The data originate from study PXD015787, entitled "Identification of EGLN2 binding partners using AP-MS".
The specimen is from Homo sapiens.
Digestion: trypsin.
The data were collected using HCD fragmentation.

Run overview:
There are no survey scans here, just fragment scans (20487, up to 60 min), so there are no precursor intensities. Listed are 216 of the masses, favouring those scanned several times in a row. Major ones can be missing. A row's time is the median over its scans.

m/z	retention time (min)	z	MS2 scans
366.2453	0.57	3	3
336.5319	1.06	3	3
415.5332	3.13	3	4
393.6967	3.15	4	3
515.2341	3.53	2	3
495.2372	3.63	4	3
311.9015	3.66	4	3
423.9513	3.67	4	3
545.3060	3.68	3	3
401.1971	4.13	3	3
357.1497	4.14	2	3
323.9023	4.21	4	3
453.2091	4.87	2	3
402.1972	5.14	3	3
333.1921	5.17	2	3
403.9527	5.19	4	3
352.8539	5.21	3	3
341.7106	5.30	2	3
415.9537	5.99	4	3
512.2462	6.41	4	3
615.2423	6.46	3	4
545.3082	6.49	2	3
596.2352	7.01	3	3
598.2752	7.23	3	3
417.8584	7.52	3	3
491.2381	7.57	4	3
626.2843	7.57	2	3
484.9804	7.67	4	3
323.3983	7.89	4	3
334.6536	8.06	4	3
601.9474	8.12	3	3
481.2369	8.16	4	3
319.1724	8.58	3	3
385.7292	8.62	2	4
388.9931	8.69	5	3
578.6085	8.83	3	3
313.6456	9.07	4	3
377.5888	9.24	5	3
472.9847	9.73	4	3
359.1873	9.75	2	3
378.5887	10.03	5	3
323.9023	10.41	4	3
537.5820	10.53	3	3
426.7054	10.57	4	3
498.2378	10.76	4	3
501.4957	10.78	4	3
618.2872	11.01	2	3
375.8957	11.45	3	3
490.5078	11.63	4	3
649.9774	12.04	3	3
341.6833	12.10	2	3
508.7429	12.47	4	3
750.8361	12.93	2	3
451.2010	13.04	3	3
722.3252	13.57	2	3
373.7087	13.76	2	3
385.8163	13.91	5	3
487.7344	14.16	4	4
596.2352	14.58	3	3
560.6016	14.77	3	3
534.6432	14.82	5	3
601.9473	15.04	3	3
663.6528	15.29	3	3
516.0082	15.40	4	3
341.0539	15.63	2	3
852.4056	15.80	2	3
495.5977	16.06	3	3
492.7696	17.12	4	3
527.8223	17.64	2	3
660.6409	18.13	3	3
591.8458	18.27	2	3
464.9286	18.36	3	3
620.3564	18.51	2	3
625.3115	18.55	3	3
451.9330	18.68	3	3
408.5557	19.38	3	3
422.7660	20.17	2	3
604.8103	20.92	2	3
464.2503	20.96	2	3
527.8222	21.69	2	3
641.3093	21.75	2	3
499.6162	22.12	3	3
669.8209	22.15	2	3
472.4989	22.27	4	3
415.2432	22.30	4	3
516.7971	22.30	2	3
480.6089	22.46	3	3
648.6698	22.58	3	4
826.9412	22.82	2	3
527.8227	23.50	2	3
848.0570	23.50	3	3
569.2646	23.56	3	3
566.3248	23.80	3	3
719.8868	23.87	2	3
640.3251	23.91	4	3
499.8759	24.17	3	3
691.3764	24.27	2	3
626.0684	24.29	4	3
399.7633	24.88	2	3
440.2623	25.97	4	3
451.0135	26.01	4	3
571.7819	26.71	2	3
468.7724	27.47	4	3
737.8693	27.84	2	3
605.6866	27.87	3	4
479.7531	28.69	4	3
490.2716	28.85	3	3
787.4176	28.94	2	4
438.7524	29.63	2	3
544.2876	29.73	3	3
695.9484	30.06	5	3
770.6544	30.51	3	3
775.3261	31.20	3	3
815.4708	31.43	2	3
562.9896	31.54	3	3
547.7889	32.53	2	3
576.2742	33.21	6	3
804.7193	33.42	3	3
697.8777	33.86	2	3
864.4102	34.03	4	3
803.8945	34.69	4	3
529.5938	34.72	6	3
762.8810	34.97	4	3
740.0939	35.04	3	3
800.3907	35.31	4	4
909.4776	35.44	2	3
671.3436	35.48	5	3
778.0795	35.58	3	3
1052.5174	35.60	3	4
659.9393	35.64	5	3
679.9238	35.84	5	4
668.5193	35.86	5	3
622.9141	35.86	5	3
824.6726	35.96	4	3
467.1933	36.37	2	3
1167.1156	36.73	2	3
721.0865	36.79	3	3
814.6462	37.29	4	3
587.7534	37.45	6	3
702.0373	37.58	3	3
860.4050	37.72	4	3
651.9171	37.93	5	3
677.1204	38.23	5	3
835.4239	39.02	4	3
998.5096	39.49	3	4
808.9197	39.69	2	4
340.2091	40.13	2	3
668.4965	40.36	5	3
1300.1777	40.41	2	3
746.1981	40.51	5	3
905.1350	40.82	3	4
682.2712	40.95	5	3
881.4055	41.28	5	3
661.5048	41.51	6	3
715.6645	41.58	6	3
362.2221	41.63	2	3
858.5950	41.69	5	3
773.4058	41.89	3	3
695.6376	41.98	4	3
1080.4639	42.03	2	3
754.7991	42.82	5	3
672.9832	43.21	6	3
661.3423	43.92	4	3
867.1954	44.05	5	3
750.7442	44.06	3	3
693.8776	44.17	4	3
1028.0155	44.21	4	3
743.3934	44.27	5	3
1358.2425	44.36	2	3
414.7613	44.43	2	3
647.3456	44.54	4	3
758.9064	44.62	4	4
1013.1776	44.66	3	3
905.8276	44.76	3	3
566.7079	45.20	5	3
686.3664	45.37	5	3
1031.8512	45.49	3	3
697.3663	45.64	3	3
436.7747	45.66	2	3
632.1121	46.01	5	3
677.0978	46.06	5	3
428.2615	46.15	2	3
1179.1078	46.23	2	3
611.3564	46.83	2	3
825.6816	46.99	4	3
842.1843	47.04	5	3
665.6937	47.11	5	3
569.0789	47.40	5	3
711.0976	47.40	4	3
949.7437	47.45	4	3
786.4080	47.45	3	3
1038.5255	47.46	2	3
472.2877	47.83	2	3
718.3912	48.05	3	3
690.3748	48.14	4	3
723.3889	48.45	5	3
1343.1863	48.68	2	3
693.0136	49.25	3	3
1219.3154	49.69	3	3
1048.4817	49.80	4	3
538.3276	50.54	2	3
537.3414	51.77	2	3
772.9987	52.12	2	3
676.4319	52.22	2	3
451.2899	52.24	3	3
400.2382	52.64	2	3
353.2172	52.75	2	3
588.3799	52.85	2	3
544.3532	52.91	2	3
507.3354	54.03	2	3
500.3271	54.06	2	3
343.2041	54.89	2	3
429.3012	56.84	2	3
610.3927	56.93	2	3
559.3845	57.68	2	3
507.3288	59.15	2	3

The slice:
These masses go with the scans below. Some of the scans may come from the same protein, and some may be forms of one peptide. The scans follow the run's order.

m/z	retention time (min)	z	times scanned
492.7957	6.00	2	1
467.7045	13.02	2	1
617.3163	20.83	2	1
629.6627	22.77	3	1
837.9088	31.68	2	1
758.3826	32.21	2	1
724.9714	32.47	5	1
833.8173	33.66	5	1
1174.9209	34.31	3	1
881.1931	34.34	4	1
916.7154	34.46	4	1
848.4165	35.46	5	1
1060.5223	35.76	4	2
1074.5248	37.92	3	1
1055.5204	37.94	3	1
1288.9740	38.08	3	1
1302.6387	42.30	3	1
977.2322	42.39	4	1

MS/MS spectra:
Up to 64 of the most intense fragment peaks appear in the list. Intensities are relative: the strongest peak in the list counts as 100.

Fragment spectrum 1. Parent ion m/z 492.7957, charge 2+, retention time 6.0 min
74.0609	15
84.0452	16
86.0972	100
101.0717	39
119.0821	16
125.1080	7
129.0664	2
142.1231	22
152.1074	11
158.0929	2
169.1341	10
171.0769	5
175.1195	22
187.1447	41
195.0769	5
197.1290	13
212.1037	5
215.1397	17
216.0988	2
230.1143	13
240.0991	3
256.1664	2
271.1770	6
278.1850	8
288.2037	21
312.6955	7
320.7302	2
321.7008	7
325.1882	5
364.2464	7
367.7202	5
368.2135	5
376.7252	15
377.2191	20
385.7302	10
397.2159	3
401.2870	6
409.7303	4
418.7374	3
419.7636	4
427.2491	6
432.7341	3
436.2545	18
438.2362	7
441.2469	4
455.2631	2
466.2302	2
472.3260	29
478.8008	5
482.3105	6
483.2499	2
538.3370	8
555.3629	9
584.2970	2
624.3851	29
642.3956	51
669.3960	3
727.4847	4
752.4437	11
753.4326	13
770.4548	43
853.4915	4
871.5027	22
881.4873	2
Possible peptides:
* (carb)-VIAQLEIR, 0.30
* AALPKTDIR, 0.05
* other, 0.65
More than one peptide fits the precursor and some of the fragments.
Ion assignments (first sequence):
* 84.0452 = immonium E-H2O
* 86.0972 = immonium L/I
* 101.0717 = immonium Q
* 158.0929 = y1-NH3
* 175.1195 = y1
* 256.1664 = b2
* 271.1770 = y2-NH3
* 288.2037 = y2
* 438.2362 = b4-NH3
* 455.2631 = b4

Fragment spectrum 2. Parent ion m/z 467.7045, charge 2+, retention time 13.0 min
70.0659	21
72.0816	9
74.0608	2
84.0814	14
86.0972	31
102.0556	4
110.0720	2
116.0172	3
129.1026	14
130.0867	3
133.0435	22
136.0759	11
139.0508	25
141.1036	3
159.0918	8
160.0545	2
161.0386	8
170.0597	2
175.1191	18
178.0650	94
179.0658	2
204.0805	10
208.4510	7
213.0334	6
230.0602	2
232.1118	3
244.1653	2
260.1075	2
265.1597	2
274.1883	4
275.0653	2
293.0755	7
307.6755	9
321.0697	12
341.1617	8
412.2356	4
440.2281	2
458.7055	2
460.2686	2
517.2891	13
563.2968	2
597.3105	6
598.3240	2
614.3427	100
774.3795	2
Possible peptides:
* C(cam)C(cam)PGWVR, 0.99
Ion assignments:
* 70.0659 = immonium P
* 72.0816 = immonium V
* 133.0435 = a1
* 159.0918 = immonium W
* 175.1191 = y1
* 274.1883 = y2
* 293.0755 = a2
* 307.6755 = y5²⁺
* 321.0697 = b2
* 341.1617 = PGW internal
* 440.2281 = PGWV internal
* 458.7055 = precursor-H2O²⁺
* 460.2686 = y3
* 517.2891 = y4
* 597.3105 = y5-NH3
* 614.3427 = y5
* 774.3795 = y6

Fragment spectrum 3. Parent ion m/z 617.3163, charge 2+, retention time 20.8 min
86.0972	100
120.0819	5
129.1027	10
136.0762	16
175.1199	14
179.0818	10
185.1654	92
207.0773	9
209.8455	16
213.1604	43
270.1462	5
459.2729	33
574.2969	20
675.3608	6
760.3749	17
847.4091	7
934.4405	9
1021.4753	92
Possible peptides:
* IVSSSWDGNLR, 0.99
Ion assignments:
* 86.0972 = immonium L/I
* 175.1199 = y1
* 185.1654 = a2
* 213.1604 = b2
* 459.2729 = y4
* 574.2969 = y5
* 760.3749 = y6
* 847.4091 = y7
* 934.4405 = y8
* 1021.4753 = y9

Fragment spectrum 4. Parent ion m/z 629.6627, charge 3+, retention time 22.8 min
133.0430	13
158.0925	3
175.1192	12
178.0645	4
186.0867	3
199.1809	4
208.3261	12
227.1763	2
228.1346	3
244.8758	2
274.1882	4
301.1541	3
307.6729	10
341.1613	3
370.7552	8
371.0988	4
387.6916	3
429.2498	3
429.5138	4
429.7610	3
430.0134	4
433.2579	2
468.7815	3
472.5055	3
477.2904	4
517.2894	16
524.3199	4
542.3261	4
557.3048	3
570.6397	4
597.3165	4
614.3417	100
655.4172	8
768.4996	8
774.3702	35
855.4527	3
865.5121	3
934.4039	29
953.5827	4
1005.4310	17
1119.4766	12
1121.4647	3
Relative to scan 2, this peptide measures about 952.57 Da heavier. Recurring here: that scan's y1, y2, y4, y5, y5²⁺ and y6.
Possible peptides:
* KGDKILLNAC(cam)C(cam)PGWVR, 0.99
Ion assignments:
* 133.0430 = immonium C(cam)
* 158.0925 = y1-NH3
* 175.1192 = y1
* 186.0867 = NA internal
* 199.1809 = IL-CO internal
* 227.1763 = IL internal
* 228.1346 = LN internal
* 274.1882 = y2
* 301.1541 = b3
* 307.6729 = y5²⁺
* 341.1613 = PGW internal
* 387.6916 = y6²⁺
* 429.2498 = b4
* 433.2579 = b8-NH3²⁺
* 468.7815 = b9-NH3²⁺
* 477.2904 = b9²⁺
* 517.2894 = y4
* 524.3199 = b5-H2O
* 542.3261 = b5
* 557.3048 = b10²⁺
* 597.3165 = y5-NH3
* 614.3417 = y5
* 655.4172 = b6
* 768.4996 = b7
* 774.3702 = y6
* 865.5121 = b8-NH3
* 934.4039 = y7
* 953.5827 = b9
* 1005.4310 = y8
* 1119.4766 = y9

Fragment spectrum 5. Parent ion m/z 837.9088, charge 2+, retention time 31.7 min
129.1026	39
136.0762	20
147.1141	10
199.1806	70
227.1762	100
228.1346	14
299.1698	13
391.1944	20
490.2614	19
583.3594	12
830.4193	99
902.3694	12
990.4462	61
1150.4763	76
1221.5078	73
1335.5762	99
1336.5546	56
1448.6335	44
Possible peptides:
* ILLNAC(cam)C(cam)PGWVRTD, 0.99
Ion assignments:
* 199.1806 = a2
* 227.1762 = b2
* 228.1346 = LN internal
* 299.1698 = LNA internal
* 391.1944 = y3
* 490.2614 = y4
* 830.4193 = y7
* 990.4462 = y8
* 1150.4763 = y9
* 1221.5078 = y10
* 1335.5762 = y11
* 1448.6335 = y12

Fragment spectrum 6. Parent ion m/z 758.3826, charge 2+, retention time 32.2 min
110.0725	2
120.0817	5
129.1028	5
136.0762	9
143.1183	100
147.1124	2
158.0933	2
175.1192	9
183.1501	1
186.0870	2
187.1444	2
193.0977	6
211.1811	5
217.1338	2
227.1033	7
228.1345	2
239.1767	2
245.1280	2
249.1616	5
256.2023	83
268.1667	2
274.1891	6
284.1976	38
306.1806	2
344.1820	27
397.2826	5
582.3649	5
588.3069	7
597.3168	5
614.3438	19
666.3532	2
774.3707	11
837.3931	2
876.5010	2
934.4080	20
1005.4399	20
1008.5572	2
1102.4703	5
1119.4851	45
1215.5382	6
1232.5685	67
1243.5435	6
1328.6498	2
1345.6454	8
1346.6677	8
Compared with scan 4, this peptide measures about 371.22 Da lighter. Shared peaks include that scan's y1, y2, y5, y6, y7, y8 and y9. Moved by the same mass: that scan's b6 to 284.1976 (b2 here), b7 to 397.2826 (b3 here), b9 to 582.3649 (b5 here).
Possible peptides:
* (cam)-ILLNAC(cam)C(cam)PGWVR, 0.80
* other, 0.20
Ion assignments:
* 143.1183 = a1
* 158.0933 = y1-NH3
* 175.1192 = y1
* 186.0870 = NA internal
* 228.1345 = LN internal
* 256.2023 = a2
* 274.1891 = y2
* 284.1976 = b2
* 397.2826 = b3
* 582.3649 = b5
* 597.3168 = y5-NH3
* 614.3438 = y5
* 774.3707 = y6
* 934.4080 = y7
* 1005.4399 = y8
* 1102.4703 = y9-NH3
* 1119.4851 = y9
* 1215.5382 = y10-NH3
* 1232.5685 = y10
* 1345.6454 = y11

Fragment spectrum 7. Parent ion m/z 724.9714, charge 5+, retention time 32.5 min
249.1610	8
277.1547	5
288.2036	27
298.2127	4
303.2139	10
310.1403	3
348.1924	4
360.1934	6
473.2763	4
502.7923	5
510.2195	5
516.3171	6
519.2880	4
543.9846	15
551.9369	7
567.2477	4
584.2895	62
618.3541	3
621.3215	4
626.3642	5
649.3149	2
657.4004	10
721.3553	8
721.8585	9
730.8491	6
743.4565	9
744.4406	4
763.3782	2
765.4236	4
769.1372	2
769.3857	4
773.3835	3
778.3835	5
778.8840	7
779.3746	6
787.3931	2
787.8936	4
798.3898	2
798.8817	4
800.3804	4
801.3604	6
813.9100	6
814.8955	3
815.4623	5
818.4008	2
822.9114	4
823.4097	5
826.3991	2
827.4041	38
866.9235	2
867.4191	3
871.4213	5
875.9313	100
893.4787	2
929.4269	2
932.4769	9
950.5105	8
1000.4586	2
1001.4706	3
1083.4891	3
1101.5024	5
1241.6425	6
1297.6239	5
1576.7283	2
Possible peptides:
* ATKSPEEGAETPVYLALLPPDAEGPHGQFVSEKR, 0.99
Ion assignments:
* 249.1610 = YL-CO internal
* 277.1547 = YL internal
* 298.2127 = LAL internal
* 303.2139 = y2
* 310.1403 = PPD internal
* 348.1924 = YLA internal
* 360.1934 = PVY internal
* 473.2763 = PVYL internal
* 510.2195 = PPDAE internal
* 519.2880 = y4
* 551.9369 = y15³⁺
* 584.2895 = y16³⁺
* 618.3541 = y5
* 621.3215 = y11²⁺
* 649.3149 = b13²⁺
* 657.4004 = PVYLAL internal
* 721.3553 = y13²⁺
* 721.8585 = y13²⁺ 13C
* 730.8491 = b14²⁺
* 765.4236 = y6
* 778.3835 = b15-H2O²⁺
* 778.8840 = y14²⁺
* 787.3931 = b15²⁺
* 787.8936 = b15²⁺ 13C
* 800.3804 = b8
* 813.9100 = b16-H2O²⁺
* 818.4008 = y15-H2O²⁺
* 822.9114 = b16²⁺
* 823.4097 = b16²⁺ 13C
* 827.4041 = y15²⁺
* 866.9235 = y16-H2O²⁺
* 867.4191 = y16-NH3²⁺
* 871.4213 = b9
* 875.9313 = y16²⁺
* 893.4787 = y7
* 932.4769 = y17²⁺
* 950.5105 = y8
* 1000.4586 = b10
* 1083.4891 = b11-H2O
* 1101.5024 = b11
* 1241.6425 = y11
* 1297.6239 = b13

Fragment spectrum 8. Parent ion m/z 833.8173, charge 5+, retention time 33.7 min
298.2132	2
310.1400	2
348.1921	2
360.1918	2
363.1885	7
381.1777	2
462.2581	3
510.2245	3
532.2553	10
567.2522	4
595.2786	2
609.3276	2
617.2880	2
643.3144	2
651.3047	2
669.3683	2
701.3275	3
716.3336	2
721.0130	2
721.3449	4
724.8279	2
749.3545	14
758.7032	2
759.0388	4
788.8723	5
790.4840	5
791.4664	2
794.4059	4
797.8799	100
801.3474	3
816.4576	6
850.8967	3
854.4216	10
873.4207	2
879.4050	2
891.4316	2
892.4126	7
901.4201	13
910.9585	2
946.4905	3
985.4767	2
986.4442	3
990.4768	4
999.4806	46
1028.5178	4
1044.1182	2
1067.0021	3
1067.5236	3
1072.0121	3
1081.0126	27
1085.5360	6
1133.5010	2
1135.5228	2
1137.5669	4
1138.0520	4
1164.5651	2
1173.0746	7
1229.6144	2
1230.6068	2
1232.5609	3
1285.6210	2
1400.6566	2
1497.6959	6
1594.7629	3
Possible peptides:
* TDMAGPKATKSPEEGAETPVYLALLPPDAEGPHGQFVSEK, 0.99
Ion assignments:
* 298.2132 = LAL internal
* 310.1400 = PPD internal
* 348.1921 = YLA internal
* 360.1918 = y6-H2O²⁺
* 363.1885 = y3
* 381.1777 = PPDA internal
* 462.2581 = y4
* 510.2245 = PPDAE internal
* 532.2553 = y15³⁺
* 609.3276 = y5
* 643.3144 = y12²⁺
* 701.3275 = b7
* 721.0130 = b21³⁺
* 721.3449 = b21³⁺ 13C
* 749.3545 = y14²⁺
* 758.7032 = b22³⁺
* 759.0388 = b22³⁺ 13C
* 788.8723 = y15-H2O²⁺
* 794.4059 = y7
* 797.8799 = y15²⁺
* 850.8967 = b17²⁺
* 854.4216 = y16²⁺
* 873.4207 = b9
* 892.4126 = b18-H2O²⁺
* 901.4201 = b18²⁺
* 910.9585 = y17²⁺
* 946.4905 = y18²⁺
* 990.4768 = b20-H2O²⁺
* 999.4806 = b20²⁺
* 1028.5178 = y9
* 1067.5236 = y10-H2O
* 1072.0121 = b21-H2O²⁺
* 1081.0126 = b21²⁺
* 1085.5360 = y10
* 1137.5669 = b22²⁺
* 1164.5651 = b23-NH3²⁺
* 1173.0746 = b23²⁺
* 1229.6144 = b24²⁺
* 1285.6210 = y12
* 1400.6566 = y13
* 1497.6959 = y14
* 1594.7629 = y15

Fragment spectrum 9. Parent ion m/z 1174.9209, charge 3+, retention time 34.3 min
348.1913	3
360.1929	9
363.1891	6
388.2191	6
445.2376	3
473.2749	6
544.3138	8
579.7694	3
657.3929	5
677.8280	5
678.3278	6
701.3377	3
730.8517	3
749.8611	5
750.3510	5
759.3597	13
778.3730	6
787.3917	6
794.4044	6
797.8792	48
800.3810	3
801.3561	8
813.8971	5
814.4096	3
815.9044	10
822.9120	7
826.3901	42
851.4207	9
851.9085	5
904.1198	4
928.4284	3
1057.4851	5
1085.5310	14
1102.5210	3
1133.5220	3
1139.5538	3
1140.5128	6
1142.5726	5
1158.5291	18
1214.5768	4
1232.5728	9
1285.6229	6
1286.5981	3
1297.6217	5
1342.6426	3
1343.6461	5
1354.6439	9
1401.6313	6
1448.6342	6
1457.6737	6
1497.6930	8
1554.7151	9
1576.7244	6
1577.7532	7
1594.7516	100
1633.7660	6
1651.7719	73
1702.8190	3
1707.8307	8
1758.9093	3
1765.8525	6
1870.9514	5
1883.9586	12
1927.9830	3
Possible peptides: not identified

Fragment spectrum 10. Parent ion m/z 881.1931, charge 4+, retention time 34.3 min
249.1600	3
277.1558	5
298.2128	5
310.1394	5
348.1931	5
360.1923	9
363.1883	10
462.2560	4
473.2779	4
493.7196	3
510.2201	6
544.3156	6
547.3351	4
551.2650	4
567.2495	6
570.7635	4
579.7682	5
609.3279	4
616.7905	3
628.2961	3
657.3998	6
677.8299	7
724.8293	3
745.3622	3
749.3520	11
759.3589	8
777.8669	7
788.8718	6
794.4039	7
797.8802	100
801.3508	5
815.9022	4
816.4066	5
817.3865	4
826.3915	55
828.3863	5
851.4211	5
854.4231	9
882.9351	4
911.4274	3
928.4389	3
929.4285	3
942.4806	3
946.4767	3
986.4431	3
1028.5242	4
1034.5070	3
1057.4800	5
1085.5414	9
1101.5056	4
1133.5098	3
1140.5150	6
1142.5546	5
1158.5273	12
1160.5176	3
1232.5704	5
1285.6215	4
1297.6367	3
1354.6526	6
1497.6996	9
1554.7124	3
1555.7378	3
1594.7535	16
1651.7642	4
Possible peptides:
* ATK(cam)SPEEGAETPVYLALLPPDAEGPHGQFVSEK, 0.30
* ATKSPE(cam)EGAETPVYLALLPPDAEGPHGQFVSEK, 0.15
* ATKSPEE(cam)GAETPVYLALLPPDAEGPHGQFVSEK, 0.15
* other, 0.40
The fragments leave the site open.
Ion assignments (first sequence):
* 249.1600 = YL-CO internal
* 277.1558 = YL internal
* 298.2128 = LAL internal
* 310.1394 = PPD internal
* 348.1931 = YLA internal
* 360.1923 = y6-H2O²⁺
* 363.1883 = y3
* 462.2560 = y4
* 473.2779 = PVYL internal
* 510.2201 = PPDAE internal
* 544.3156 = PVYLA internal
* 570.7635 = b11-H2O²⁺
* 579.7682 = b11²⁺
* 609.3279 = y5
* 628.2961 = b12²⁺
* 657.3998 = PVYLAL internal
* 677.8299 = b13²⁺
* 749.3520 = y14²⁺
* 759.3589 = b14²⁺
* 788.8718 = y15-H2O²⁺
* 794.4039 = y7
* 797.8802 = y15²⁺
* 815.9022 = b15²⁺
* 816.4066 = b15²⁺ 13C
* 851.4211 = b16²⁺
* 854.4231 = y16²⁺
* 928.4389 = b9
* 946.4767 = y18²⁺
* 1028.5242 = y9
* 1057.4800 = b10
* 1085.5414 = y10
* 1140.5150 = b11-H2O
* 1158.5273 = b11
* 1285.6215 = y12
* 1354.6526 = b13
* 1497.6996 = y14
* 1594.7535 = y15

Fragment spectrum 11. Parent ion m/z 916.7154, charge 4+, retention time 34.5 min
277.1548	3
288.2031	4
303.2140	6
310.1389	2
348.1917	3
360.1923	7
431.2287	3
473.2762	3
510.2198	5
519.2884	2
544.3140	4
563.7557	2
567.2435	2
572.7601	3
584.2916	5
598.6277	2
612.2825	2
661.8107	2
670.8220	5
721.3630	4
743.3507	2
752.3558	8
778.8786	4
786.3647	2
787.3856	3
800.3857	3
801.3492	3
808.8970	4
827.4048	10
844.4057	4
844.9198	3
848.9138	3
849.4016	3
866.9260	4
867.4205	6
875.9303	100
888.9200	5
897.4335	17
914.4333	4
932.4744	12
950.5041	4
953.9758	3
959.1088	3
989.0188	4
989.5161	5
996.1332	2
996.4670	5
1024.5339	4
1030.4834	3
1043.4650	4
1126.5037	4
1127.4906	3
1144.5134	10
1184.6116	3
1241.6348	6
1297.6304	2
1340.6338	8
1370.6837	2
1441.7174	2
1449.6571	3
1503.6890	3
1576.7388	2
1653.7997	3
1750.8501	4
Against scan 7, the neutral mass is about 43.01 Da heavier. The peaks in common include that scan's y8, y11, y13²⁺, y14²⁺, y15²⁺, y16²⁺, y16³⁺ and y17²⁺. Shifted by that mass, divided by the ion's charge: scan 7's b9 to 914.4333, b10 to 1043.4650, b11 to 1144.5134, b13 to 1340.6338, b13²⁺ to 670.8220.
Possible peptides:
* (carb)-ATKSPEEGAETPVYLALLPPDAEGPHGQFVSEKR, 0.60
* other, 0.40
Ion assignments:
* 277.1548 = YL internal
* 303.2140 = y2
* 310.1389 = PPD internal
* 348.1917 = YLA internal
* 360.1923 = PVY internal
* 431.2287 = b4
* 473.2762 = PVYL internal
* 510.2198 = PPDAE internal
* 519.2884 = y4
* 544.3140 = PVYLA internal
* 563.7557 = b11-H2O²⁺
* 567.2435 = PPDAEG internal
* 572.7601 = b11²⁺
* 584.2916 = y16³⁺
* 612.2825 = b12-H2O²⁺
* 661.8107 = b13-H2O²⁺
* 670.8220 = b13²⁺
* 721.3630 = y13²⁺
* 743.3507 = b14-H2O²⁺
* 752.3558 = b14²⁺
* 778.8786 = y14²⁺
* 786.3647 = b7
* 800.3857 = b15-NH3²⁺
* 808.8970 = b15²⁺
* 827.4048 = y15²⁺
* 844.4057 = b16²⁺
* 866.9260 = y16-H2O²⁺
* 867.4205 = y16-NH3²⁺
* 875.9303 = y16²⁺
* 914.4333 = b9
* 932.4744 = y17²⁺
* 950.5041 = y8
* 989.0188 = y18²⁺
* 989.5161 = y18²⁺ 13C
* 1024.5339 = y19²⁺
* 1043.4650 = b10
* 1126.5037 = b11-H2O
* 1127.4906 = b11-NH3
* 1144.5134 = b11
* 1184.6116 = y10
* 1241.6348 = y11
* 1340.6338 = b13
* 1370.6837 = y12
* 1441.7174 = y13
* 1503.6890 = b14
* 1653.7997 = y15
* 1750.8501 = y16

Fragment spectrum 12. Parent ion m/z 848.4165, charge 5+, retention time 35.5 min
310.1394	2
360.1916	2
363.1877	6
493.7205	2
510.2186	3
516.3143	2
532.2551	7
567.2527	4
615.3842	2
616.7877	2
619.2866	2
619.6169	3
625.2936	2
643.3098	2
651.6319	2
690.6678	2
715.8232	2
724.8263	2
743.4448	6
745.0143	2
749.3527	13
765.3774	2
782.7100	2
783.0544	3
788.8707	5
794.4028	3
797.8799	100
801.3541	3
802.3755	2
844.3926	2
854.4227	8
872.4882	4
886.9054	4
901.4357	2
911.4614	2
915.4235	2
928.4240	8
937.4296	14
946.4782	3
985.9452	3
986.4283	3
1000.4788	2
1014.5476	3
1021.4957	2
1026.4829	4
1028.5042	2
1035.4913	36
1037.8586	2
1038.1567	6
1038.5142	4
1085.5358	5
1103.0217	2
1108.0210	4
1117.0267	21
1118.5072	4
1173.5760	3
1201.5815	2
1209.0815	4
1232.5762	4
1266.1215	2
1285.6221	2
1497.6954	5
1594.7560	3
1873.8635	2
Possible peptides: unidentified

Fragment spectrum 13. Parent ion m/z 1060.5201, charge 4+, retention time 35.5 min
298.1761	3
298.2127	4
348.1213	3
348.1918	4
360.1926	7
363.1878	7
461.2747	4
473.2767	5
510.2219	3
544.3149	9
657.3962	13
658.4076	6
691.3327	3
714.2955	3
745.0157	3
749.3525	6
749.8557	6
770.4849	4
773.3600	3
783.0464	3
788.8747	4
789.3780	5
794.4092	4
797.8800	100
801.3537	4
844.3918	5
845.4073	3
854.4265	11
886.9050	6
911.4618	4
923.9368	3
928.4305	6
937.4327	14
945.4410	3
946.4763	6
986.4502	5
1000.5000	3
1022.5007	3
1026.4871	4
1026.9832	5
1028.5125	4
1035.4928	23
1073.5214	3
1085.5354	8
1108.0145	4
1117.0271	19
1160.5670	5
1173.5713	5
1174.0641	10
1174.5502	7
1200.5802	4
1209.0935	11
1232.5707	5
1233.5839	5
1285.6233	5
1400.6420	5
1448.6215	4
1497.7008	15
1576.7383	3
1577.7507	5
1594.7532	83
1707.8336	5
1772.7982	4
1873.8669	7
Possible peptides:
* TDM(ox)AGPK(cm)ATKSPEEGAETPVYLALLPPDAEGPHGQFVSEK, 0.15
* TDM(ox)AGPKATK(cm)SPEEGAETPVYLALLPPDAEGPHGQFVSEK, 0.15
* other, 0.70
The fragments leave the site open.
Ion assignments (first sequence):
* 298.1761 = TPV internal
* 298.2127 = LAL internal
* 348.1918 = YLA internal
* 360.1926 = y6-H2O²⁺
* 363.1878 = y3
* 461.2747 = YLAL internal
* 473.2767 = PVYL internal
* 510.2219 = PPDAE internal
* 544.3149 = PVYLA internal
* 657.3962 = PVYLAL internal
* 691.3327 = b20³⁺
* 749.3525 = y14²⁺
* 749.8557 = y14²⁺ 13C
* 788.8747 = y15-H2O²⁺
* 789.3780 = y15-NH3²⁺
* 794.4092 = y7
* 797.8800 = y15²⁺
* 845.4073 = y16-H2O²⁺
* 854.4265 = y16²⁺
* 946.4763 = y18²⁺
* 1028.5125 = y9
* 1085.5354 = y10
* 1174.5502 = b22²⁺
* 1285.6233 = y12
* 1400.6420 = y13
* 1497.7008 = y14
* 1576.7383 = y15-H2O
* 1577.7507 = b30²⁺
* 1594.7532 = y15
* 1707.8336 = y16

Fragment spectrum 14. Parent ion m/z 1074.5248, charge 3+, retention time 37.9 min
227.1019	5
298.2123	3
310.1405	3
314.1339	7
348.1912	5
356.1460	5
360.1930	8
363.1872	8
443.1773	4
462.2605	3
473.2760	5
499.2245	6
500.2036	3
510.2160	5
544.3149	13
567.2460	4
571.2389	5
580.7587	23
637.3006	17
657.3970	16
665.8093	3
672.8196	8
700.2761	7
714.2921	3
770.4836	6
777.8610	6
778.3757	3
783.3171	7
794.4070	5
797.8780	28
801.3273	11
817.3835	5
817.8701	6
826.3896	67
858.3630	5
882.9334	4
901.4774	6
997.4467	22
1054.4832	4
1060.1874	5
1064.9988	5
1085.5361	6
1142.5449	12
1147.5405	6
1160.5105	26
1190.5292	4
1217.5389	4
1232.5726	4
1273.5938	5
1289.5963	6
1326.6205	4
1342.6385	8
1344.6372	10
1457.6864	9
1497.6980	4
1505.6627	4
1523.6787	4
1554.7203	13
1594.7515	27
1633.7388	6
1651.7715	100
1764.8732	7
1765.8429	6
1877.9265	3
Against scan 8, the neutral mass is about 943.50 Da lighter. Recurring here: scan 8's y3, y4 and y7.
Possible peptides:
* SPEEGAETPVYLALLPPDAEGPH(cam)GQFVSEK, 0.60
* PSEEGAETPVYLALLPPDAEGPH(cam)GQFVSEK, 0.10
* other, 0.30
These differ by one swap of neighbours.
Ion assignments (first sequence):
* 227.1019 = PE internal
* 298.2123 = LAL internal
* 310.1405 = PPD internal
* 314.1339 = b3
* 348.1912 = YLA internal
* 356.1460 = PEE internal
* 360.1930 = y6-H2O²⁺
* 363.1872 = y3
* 443.1773 = b4
* 462.2605 = y4
* 473.2760 = PVYL internal
* 500.2036 = b5
* 510.2160 = PPDAE internal
* 544.3149 = PVYLA internal
* 571.2389 = b6
* 657.3970 = PVYLAL internal
* 700.2761 = b7
* 777.8610 = y14²⁺
* 783.3171 = b8-H2O
* 794.4070 = y7
* 801.3273 = b8
* 817.3835 = y15-H2O²⁺
* 817.8701 = y15-NH3²⁺
* 826.3896 = y15²⁺
* 882.9334 = y16²⁺
* 997.4467 = b10
* 1085.5361 = y9
* 1142.5449 = y10
* 1160.5105 = b11
* 1273.5938 = b12
* 1326.6205 = b13-H2O
* 1342.6385 = y12
* 1344.6372 = b13
* 1457.6864 = y13
* 1554.7203 = y14
* 1633.7388 = y15-H2O
* 1651.7715 = y15
* 1877.9265 = y17

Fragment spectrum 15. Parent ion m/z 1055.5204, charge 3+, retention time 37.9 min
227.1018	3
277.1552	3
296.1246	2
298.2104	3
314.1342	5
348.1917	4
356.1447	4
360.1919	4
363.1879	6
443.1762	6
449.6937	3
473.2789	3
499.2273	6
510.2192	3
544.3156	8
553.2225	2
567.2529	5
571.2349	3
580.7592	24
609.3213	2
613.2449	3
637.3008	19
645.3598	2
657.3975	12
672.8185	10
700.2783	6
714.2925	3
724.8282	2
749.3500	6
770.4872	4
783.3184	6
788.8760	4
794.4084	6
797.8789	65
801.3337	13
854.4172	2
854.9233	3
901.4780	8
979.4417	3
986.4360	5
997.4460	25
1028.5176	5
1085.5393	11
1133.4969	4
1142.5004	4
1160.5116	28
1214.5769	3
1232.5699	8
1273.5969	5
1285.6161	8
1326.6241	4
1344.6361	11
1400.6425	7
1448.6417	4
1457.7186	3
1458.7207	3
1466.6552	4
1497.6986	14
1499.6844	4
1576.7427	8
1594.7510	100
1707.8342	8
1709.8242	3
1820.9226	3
Possible peptides:
* PSEEGAETPVYLALLPPDAEGPHGQFVSEK, 0.40
* SPEEGAETPVYLALLPPDAEGPHGQFVSEK, 0.35
* other, 0.25
These differ by one swap of neighbours.
Ion assignments (first sequence):
* 277.1552 = YL internal
* 296.1246 = b3-H2O
* 298.2104 = LAL internal
* 314.1342 = b3
* 348.1917 = YLA internal
* 360.1919 = y6-H2O²⁺
* 363.1879 = y3
* 443.1762 = b4
* 473.2789 = PVYL internal
* 510.2192 = PPDAE internal
* 544.3156 = PVYLA internal
* 553.2225 = b6-H2O
* 571.2349 = b6
* 609.3213 = y5
* 657.3975 = PVYLAL internal
* 700.2783 = b7
* 749.3500 = y14²⁺
* 783.3184 = b8-H2O
* 788.8760 = y15-H2O²⁺
* 794.4084 = y7
* 797.8789 = y15²⁺
* 801.3337 = b8
* 854.4172 = y16²⁺
* 854.9233 = y16²⁺ 13C
* 979.4417 = b10-H2O
* 997.4460 = b10
* 1028.5176 = y9
* 1085.5393 = y10
* 1142.5004 = b11-H2O
* 1160.5116 = b11
* 1214.5769 = y11
* 1273.5969 = b12
* 1285.6161 = y12
* 1326.6241 = b13-H2O
* 1344.6361 = b13
* 1400.6425 = y13
* 1457.7186 = b14
* 1458.7207 = b14 13C
* 1497.6986 = y14
* 1576.7427 = y15-H2O
* 1594.7510 = y15
* 1707.8342 = y16
* 1820.9226 = y17

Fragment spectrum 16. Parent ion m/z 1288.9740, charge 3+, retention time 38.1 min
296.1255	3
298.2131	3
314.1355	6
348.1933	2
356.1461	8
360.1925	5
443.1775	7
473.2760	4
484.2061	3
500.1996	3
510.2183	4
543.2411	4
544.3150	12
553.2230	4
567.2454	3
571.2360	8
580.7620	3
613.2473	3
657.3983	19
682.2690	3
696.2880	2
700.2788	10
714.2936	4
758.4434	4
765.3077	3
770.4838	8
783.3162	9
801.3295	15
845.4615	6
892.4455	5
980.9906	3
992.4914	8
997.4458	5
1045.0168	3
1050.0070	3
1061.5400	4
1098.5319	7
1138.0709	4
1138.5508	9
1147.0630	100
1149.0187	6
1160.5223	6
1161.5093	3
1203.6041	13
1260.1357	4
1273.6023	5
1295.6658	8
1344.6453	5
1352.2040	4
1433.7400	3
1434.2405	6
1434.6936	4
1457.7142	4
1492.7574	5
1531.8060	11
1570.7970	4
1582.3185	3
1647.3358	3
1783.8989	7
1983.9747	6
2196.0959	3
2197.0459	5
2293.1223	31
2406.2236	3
Possible peptides:
* SPEEGAETPVYLALLPPDAEGPHGQFVSEKRVEQW isolated at M+2, 0.99
Ion assignments:
* 296.1255 = b3-H2O
* 298.2131 = LAL internal
* 314.1355 = b3
* 348.1933 = YLA internal
* 356.1461 = PEE internal
* 360.1925 = PVY internal
* 443.1775 = b4
* 473.2760 = PVYL internal
* 484.2061 = PEEGA internal
* 500.1996 = b5
* 510.2183 = PPDAE internal
* 543.2411 = a6
* 544.3150 = PVYLA internal
* 553.2230 = b6-H2O
* 567.2454 = PPDAEG internal
* 571.2360 = b6
* 613.2473 = PEEGAE internal
* 657.3983 = PVYLAL internal
* 682.2690 = b7-H2O
* 700.2788 = b7
* 783.3162 = b8-H2O
* 801.3295 = b8
* 845.4615 = y6
* 892.4455 = y15²⁺
* 992.4914 = y17²⁺
* 997.4458 = b10
* 1050.0070 = y18²⁺
* 1061.5400 = y8
* 1098.5319 = y19²⁺
* 1138.0709 = y20-H2O²⁺
* 1138.5508 = y20-NH3²⁺
* 1147.0630 = y20²⁺
* 1160.5223 = b11
* 1203.6041 = y21²⁺
* 1260.1357 = y22²⁺
* 1273.6023 = b12
* 1295.6658 = y23²⁺
* 1344.6453 = b13
* 1352.2040 = y24²⁺
* 1433.7400 = y25²⁺
* 1434.2405 = y25²⁺ 13C
* 1457.7142 = b14
* 1492.7574 = y12
* 1531.8060 = y27²⁺
* 1570.7970 = b15
* 1582.3185 = y28²⁺
* 1783.8989 = y15
* 1983.9747 = y17
* 2293.1223 = y20
* 2406.2236 = y21

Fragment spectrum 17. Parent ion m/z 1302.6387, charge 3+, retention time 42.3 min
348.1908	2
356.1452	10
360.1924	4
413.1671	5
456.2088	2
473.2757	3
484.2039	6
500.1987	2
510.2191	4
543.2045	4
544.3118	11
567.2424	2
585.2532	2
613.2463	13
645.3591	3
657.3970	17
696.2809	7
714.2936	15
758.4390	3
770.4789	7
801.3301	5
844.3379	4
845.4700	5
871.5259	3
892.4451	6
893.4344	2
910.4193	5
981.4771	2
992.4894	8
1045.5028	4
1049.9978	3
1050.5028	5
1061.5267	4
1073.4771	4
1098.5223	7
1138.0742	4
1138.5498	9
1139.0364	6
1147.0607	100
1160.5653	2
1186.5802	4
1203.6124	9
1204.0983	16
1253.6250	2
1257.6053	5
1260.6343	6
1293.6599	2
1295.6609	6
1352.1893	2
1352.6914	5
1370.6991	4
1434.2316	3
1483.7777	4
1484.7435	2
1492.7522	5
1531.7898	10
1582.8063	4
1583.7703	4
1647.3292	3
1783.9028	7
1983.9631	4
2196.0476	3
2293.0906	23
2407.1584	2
Possible peptides:
* (carb)-SPEEGAETPVYLALLPPDAEGPHGQFVSEKRVEQW, 0.35
* other, 0.65
Ion assignments:
* 348.1908 = YLA internal
* 356.1452 = PEE internal
* 360.1924 = PVY internal
* 413.1671 = PEEG internal
* 473.2757 = PVYL internal
* 484.2039 = PEEGA internal
* 510.2191 = PPDAE internal
* 543.2045 = b5
* 544.3118 = PVYLA internal
* 567.2424 = PPDAEG internal
* 613.2463 = PEEGAE internal
* 657.3970 = PVYLAL internal
* 844.3379 = b8
* 845.4700 = y6
* 892.4451 = y15²⁺
* 992.4894 = y17²⁺
* 1049.9978 = y18²⁺
* 1050.5028 = y18²⁺ 13C
* 1061.5267 = y8
* 1098.5223 = y19²⁺
* 1138.5498 = y20-NH3²⁺
* 1147.0607 = y20²⁺
* 1203.6124 = y21²⁺
* 1295.6609 = y23²⁺
* 1352.1893 = y24²⁺
* 1352.6914 = y24²⁺ 13C
* 1492.7522 = y12
* 1531.7898 = y27²⁺
* 1783.9028 = y15
* 1983.9631 = y17
* 2196.0476 = y19
* 2293.0906 = y20

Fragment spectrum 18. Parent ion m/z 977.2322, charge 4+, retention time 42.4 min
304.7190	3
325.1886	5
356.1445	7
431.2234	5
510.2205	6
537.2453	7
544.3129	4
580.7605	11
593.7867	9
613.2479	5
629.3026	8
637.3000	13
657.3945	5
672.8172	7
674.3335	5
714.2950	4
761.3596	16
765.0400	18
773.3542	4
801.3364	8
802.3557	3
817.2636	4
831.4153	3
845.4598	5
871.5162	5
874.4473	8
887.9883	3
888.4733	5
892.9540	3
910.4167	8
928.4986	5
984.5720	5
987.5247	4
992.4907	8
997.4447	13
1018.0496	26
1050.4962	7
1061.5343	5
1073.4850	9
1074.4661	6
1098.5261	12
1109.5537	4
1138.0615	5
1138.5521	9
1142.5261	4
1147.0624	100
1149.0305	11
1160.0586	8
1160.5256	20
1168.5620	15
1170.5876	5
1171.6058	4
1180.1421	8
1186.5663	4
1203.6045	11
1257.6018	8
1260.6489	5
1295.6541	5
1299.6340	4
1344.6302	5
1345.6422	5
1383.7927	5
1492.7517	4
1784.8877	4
Possible peptides: not identified

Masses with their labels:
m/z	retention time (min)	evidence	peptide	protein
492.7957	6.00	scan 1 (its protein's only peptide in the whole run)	(carb)-VIAQLEIR (only a guess)	MACF1, if the peptide is right (rests on one peptide)
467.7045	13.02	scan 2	C(cam)C(cam)PGWVR	CBR1
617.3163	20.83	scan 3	IVSSSWDGNLR	DCAF11
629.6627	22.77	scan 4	KGDKILLNAC(cam)C(cam)PGWVR	CBR1
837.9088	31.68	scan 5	ILLNAC(cam)C(cam)PGWVRTD	CBR1
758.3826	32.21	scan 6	(cam)-ILLNAC(cam)C(cam)PGWVR (uncertain)	CBR1, if the peptide is right
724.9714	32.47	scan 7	ATKSPEEGAETPVYLALLPPDAEGPHGQFVSEKR	CBR1
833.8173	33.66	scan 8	TDMAGPKATKSPEEGAETPVYLALLPPDAEGPHGQFVSEK	CBR1
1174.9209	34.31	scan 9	unassigned	-
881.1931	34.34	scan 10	ATK(cam)SPEEGAETPVYLALLPPDAEGPHGQFVSEK (only a guess)	CBR1, if the peptide is right
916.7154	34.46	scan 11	(carb)-ATKSPEEGAETPVYLALLPPDAEGPHGQFVSEKR (uncertain)	CBR1, if the peptide is right
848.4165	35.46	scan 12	unassigned	-
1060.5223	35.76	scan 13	TDM(ox)AGPK(cm)ATKSPEEGAETPVYLALLPPDAEGPHGQFVSEK (only a guess)	CBR1, if the peptide is right
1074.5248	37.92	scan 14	SPEEGAETPVYLALLPPDAEGPH(cam)GQFVSEK (uncertain)	CBR1, if the peptide is right
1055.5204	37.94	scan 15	PSEEGAETPVYLALLPPDAEGPHGQFVSEK (only a guess)	-
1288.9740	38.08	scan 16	SPEEGAETPVYLALLPPDAEGPHGQFVSEKRVEQW isolated at M+2	CBR1
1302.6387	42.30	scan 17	(carb)-SPEEGAETPVYLALLPPDAEGPHGQFVSEKRVEQW (only a guess)	CBR1, if the peptide is right
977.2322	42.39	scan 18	unassigned	-

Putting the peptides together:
- Scans 2, 4, 5, 7, 8 and 16: 6 peptides of Carbonyl reductase [NADPH] 1 (CBR1, P16152). These scans cover residues 217-277 of its 277 residues. Scans 6, 10, 11, 13, 14 and 17 may belong here too.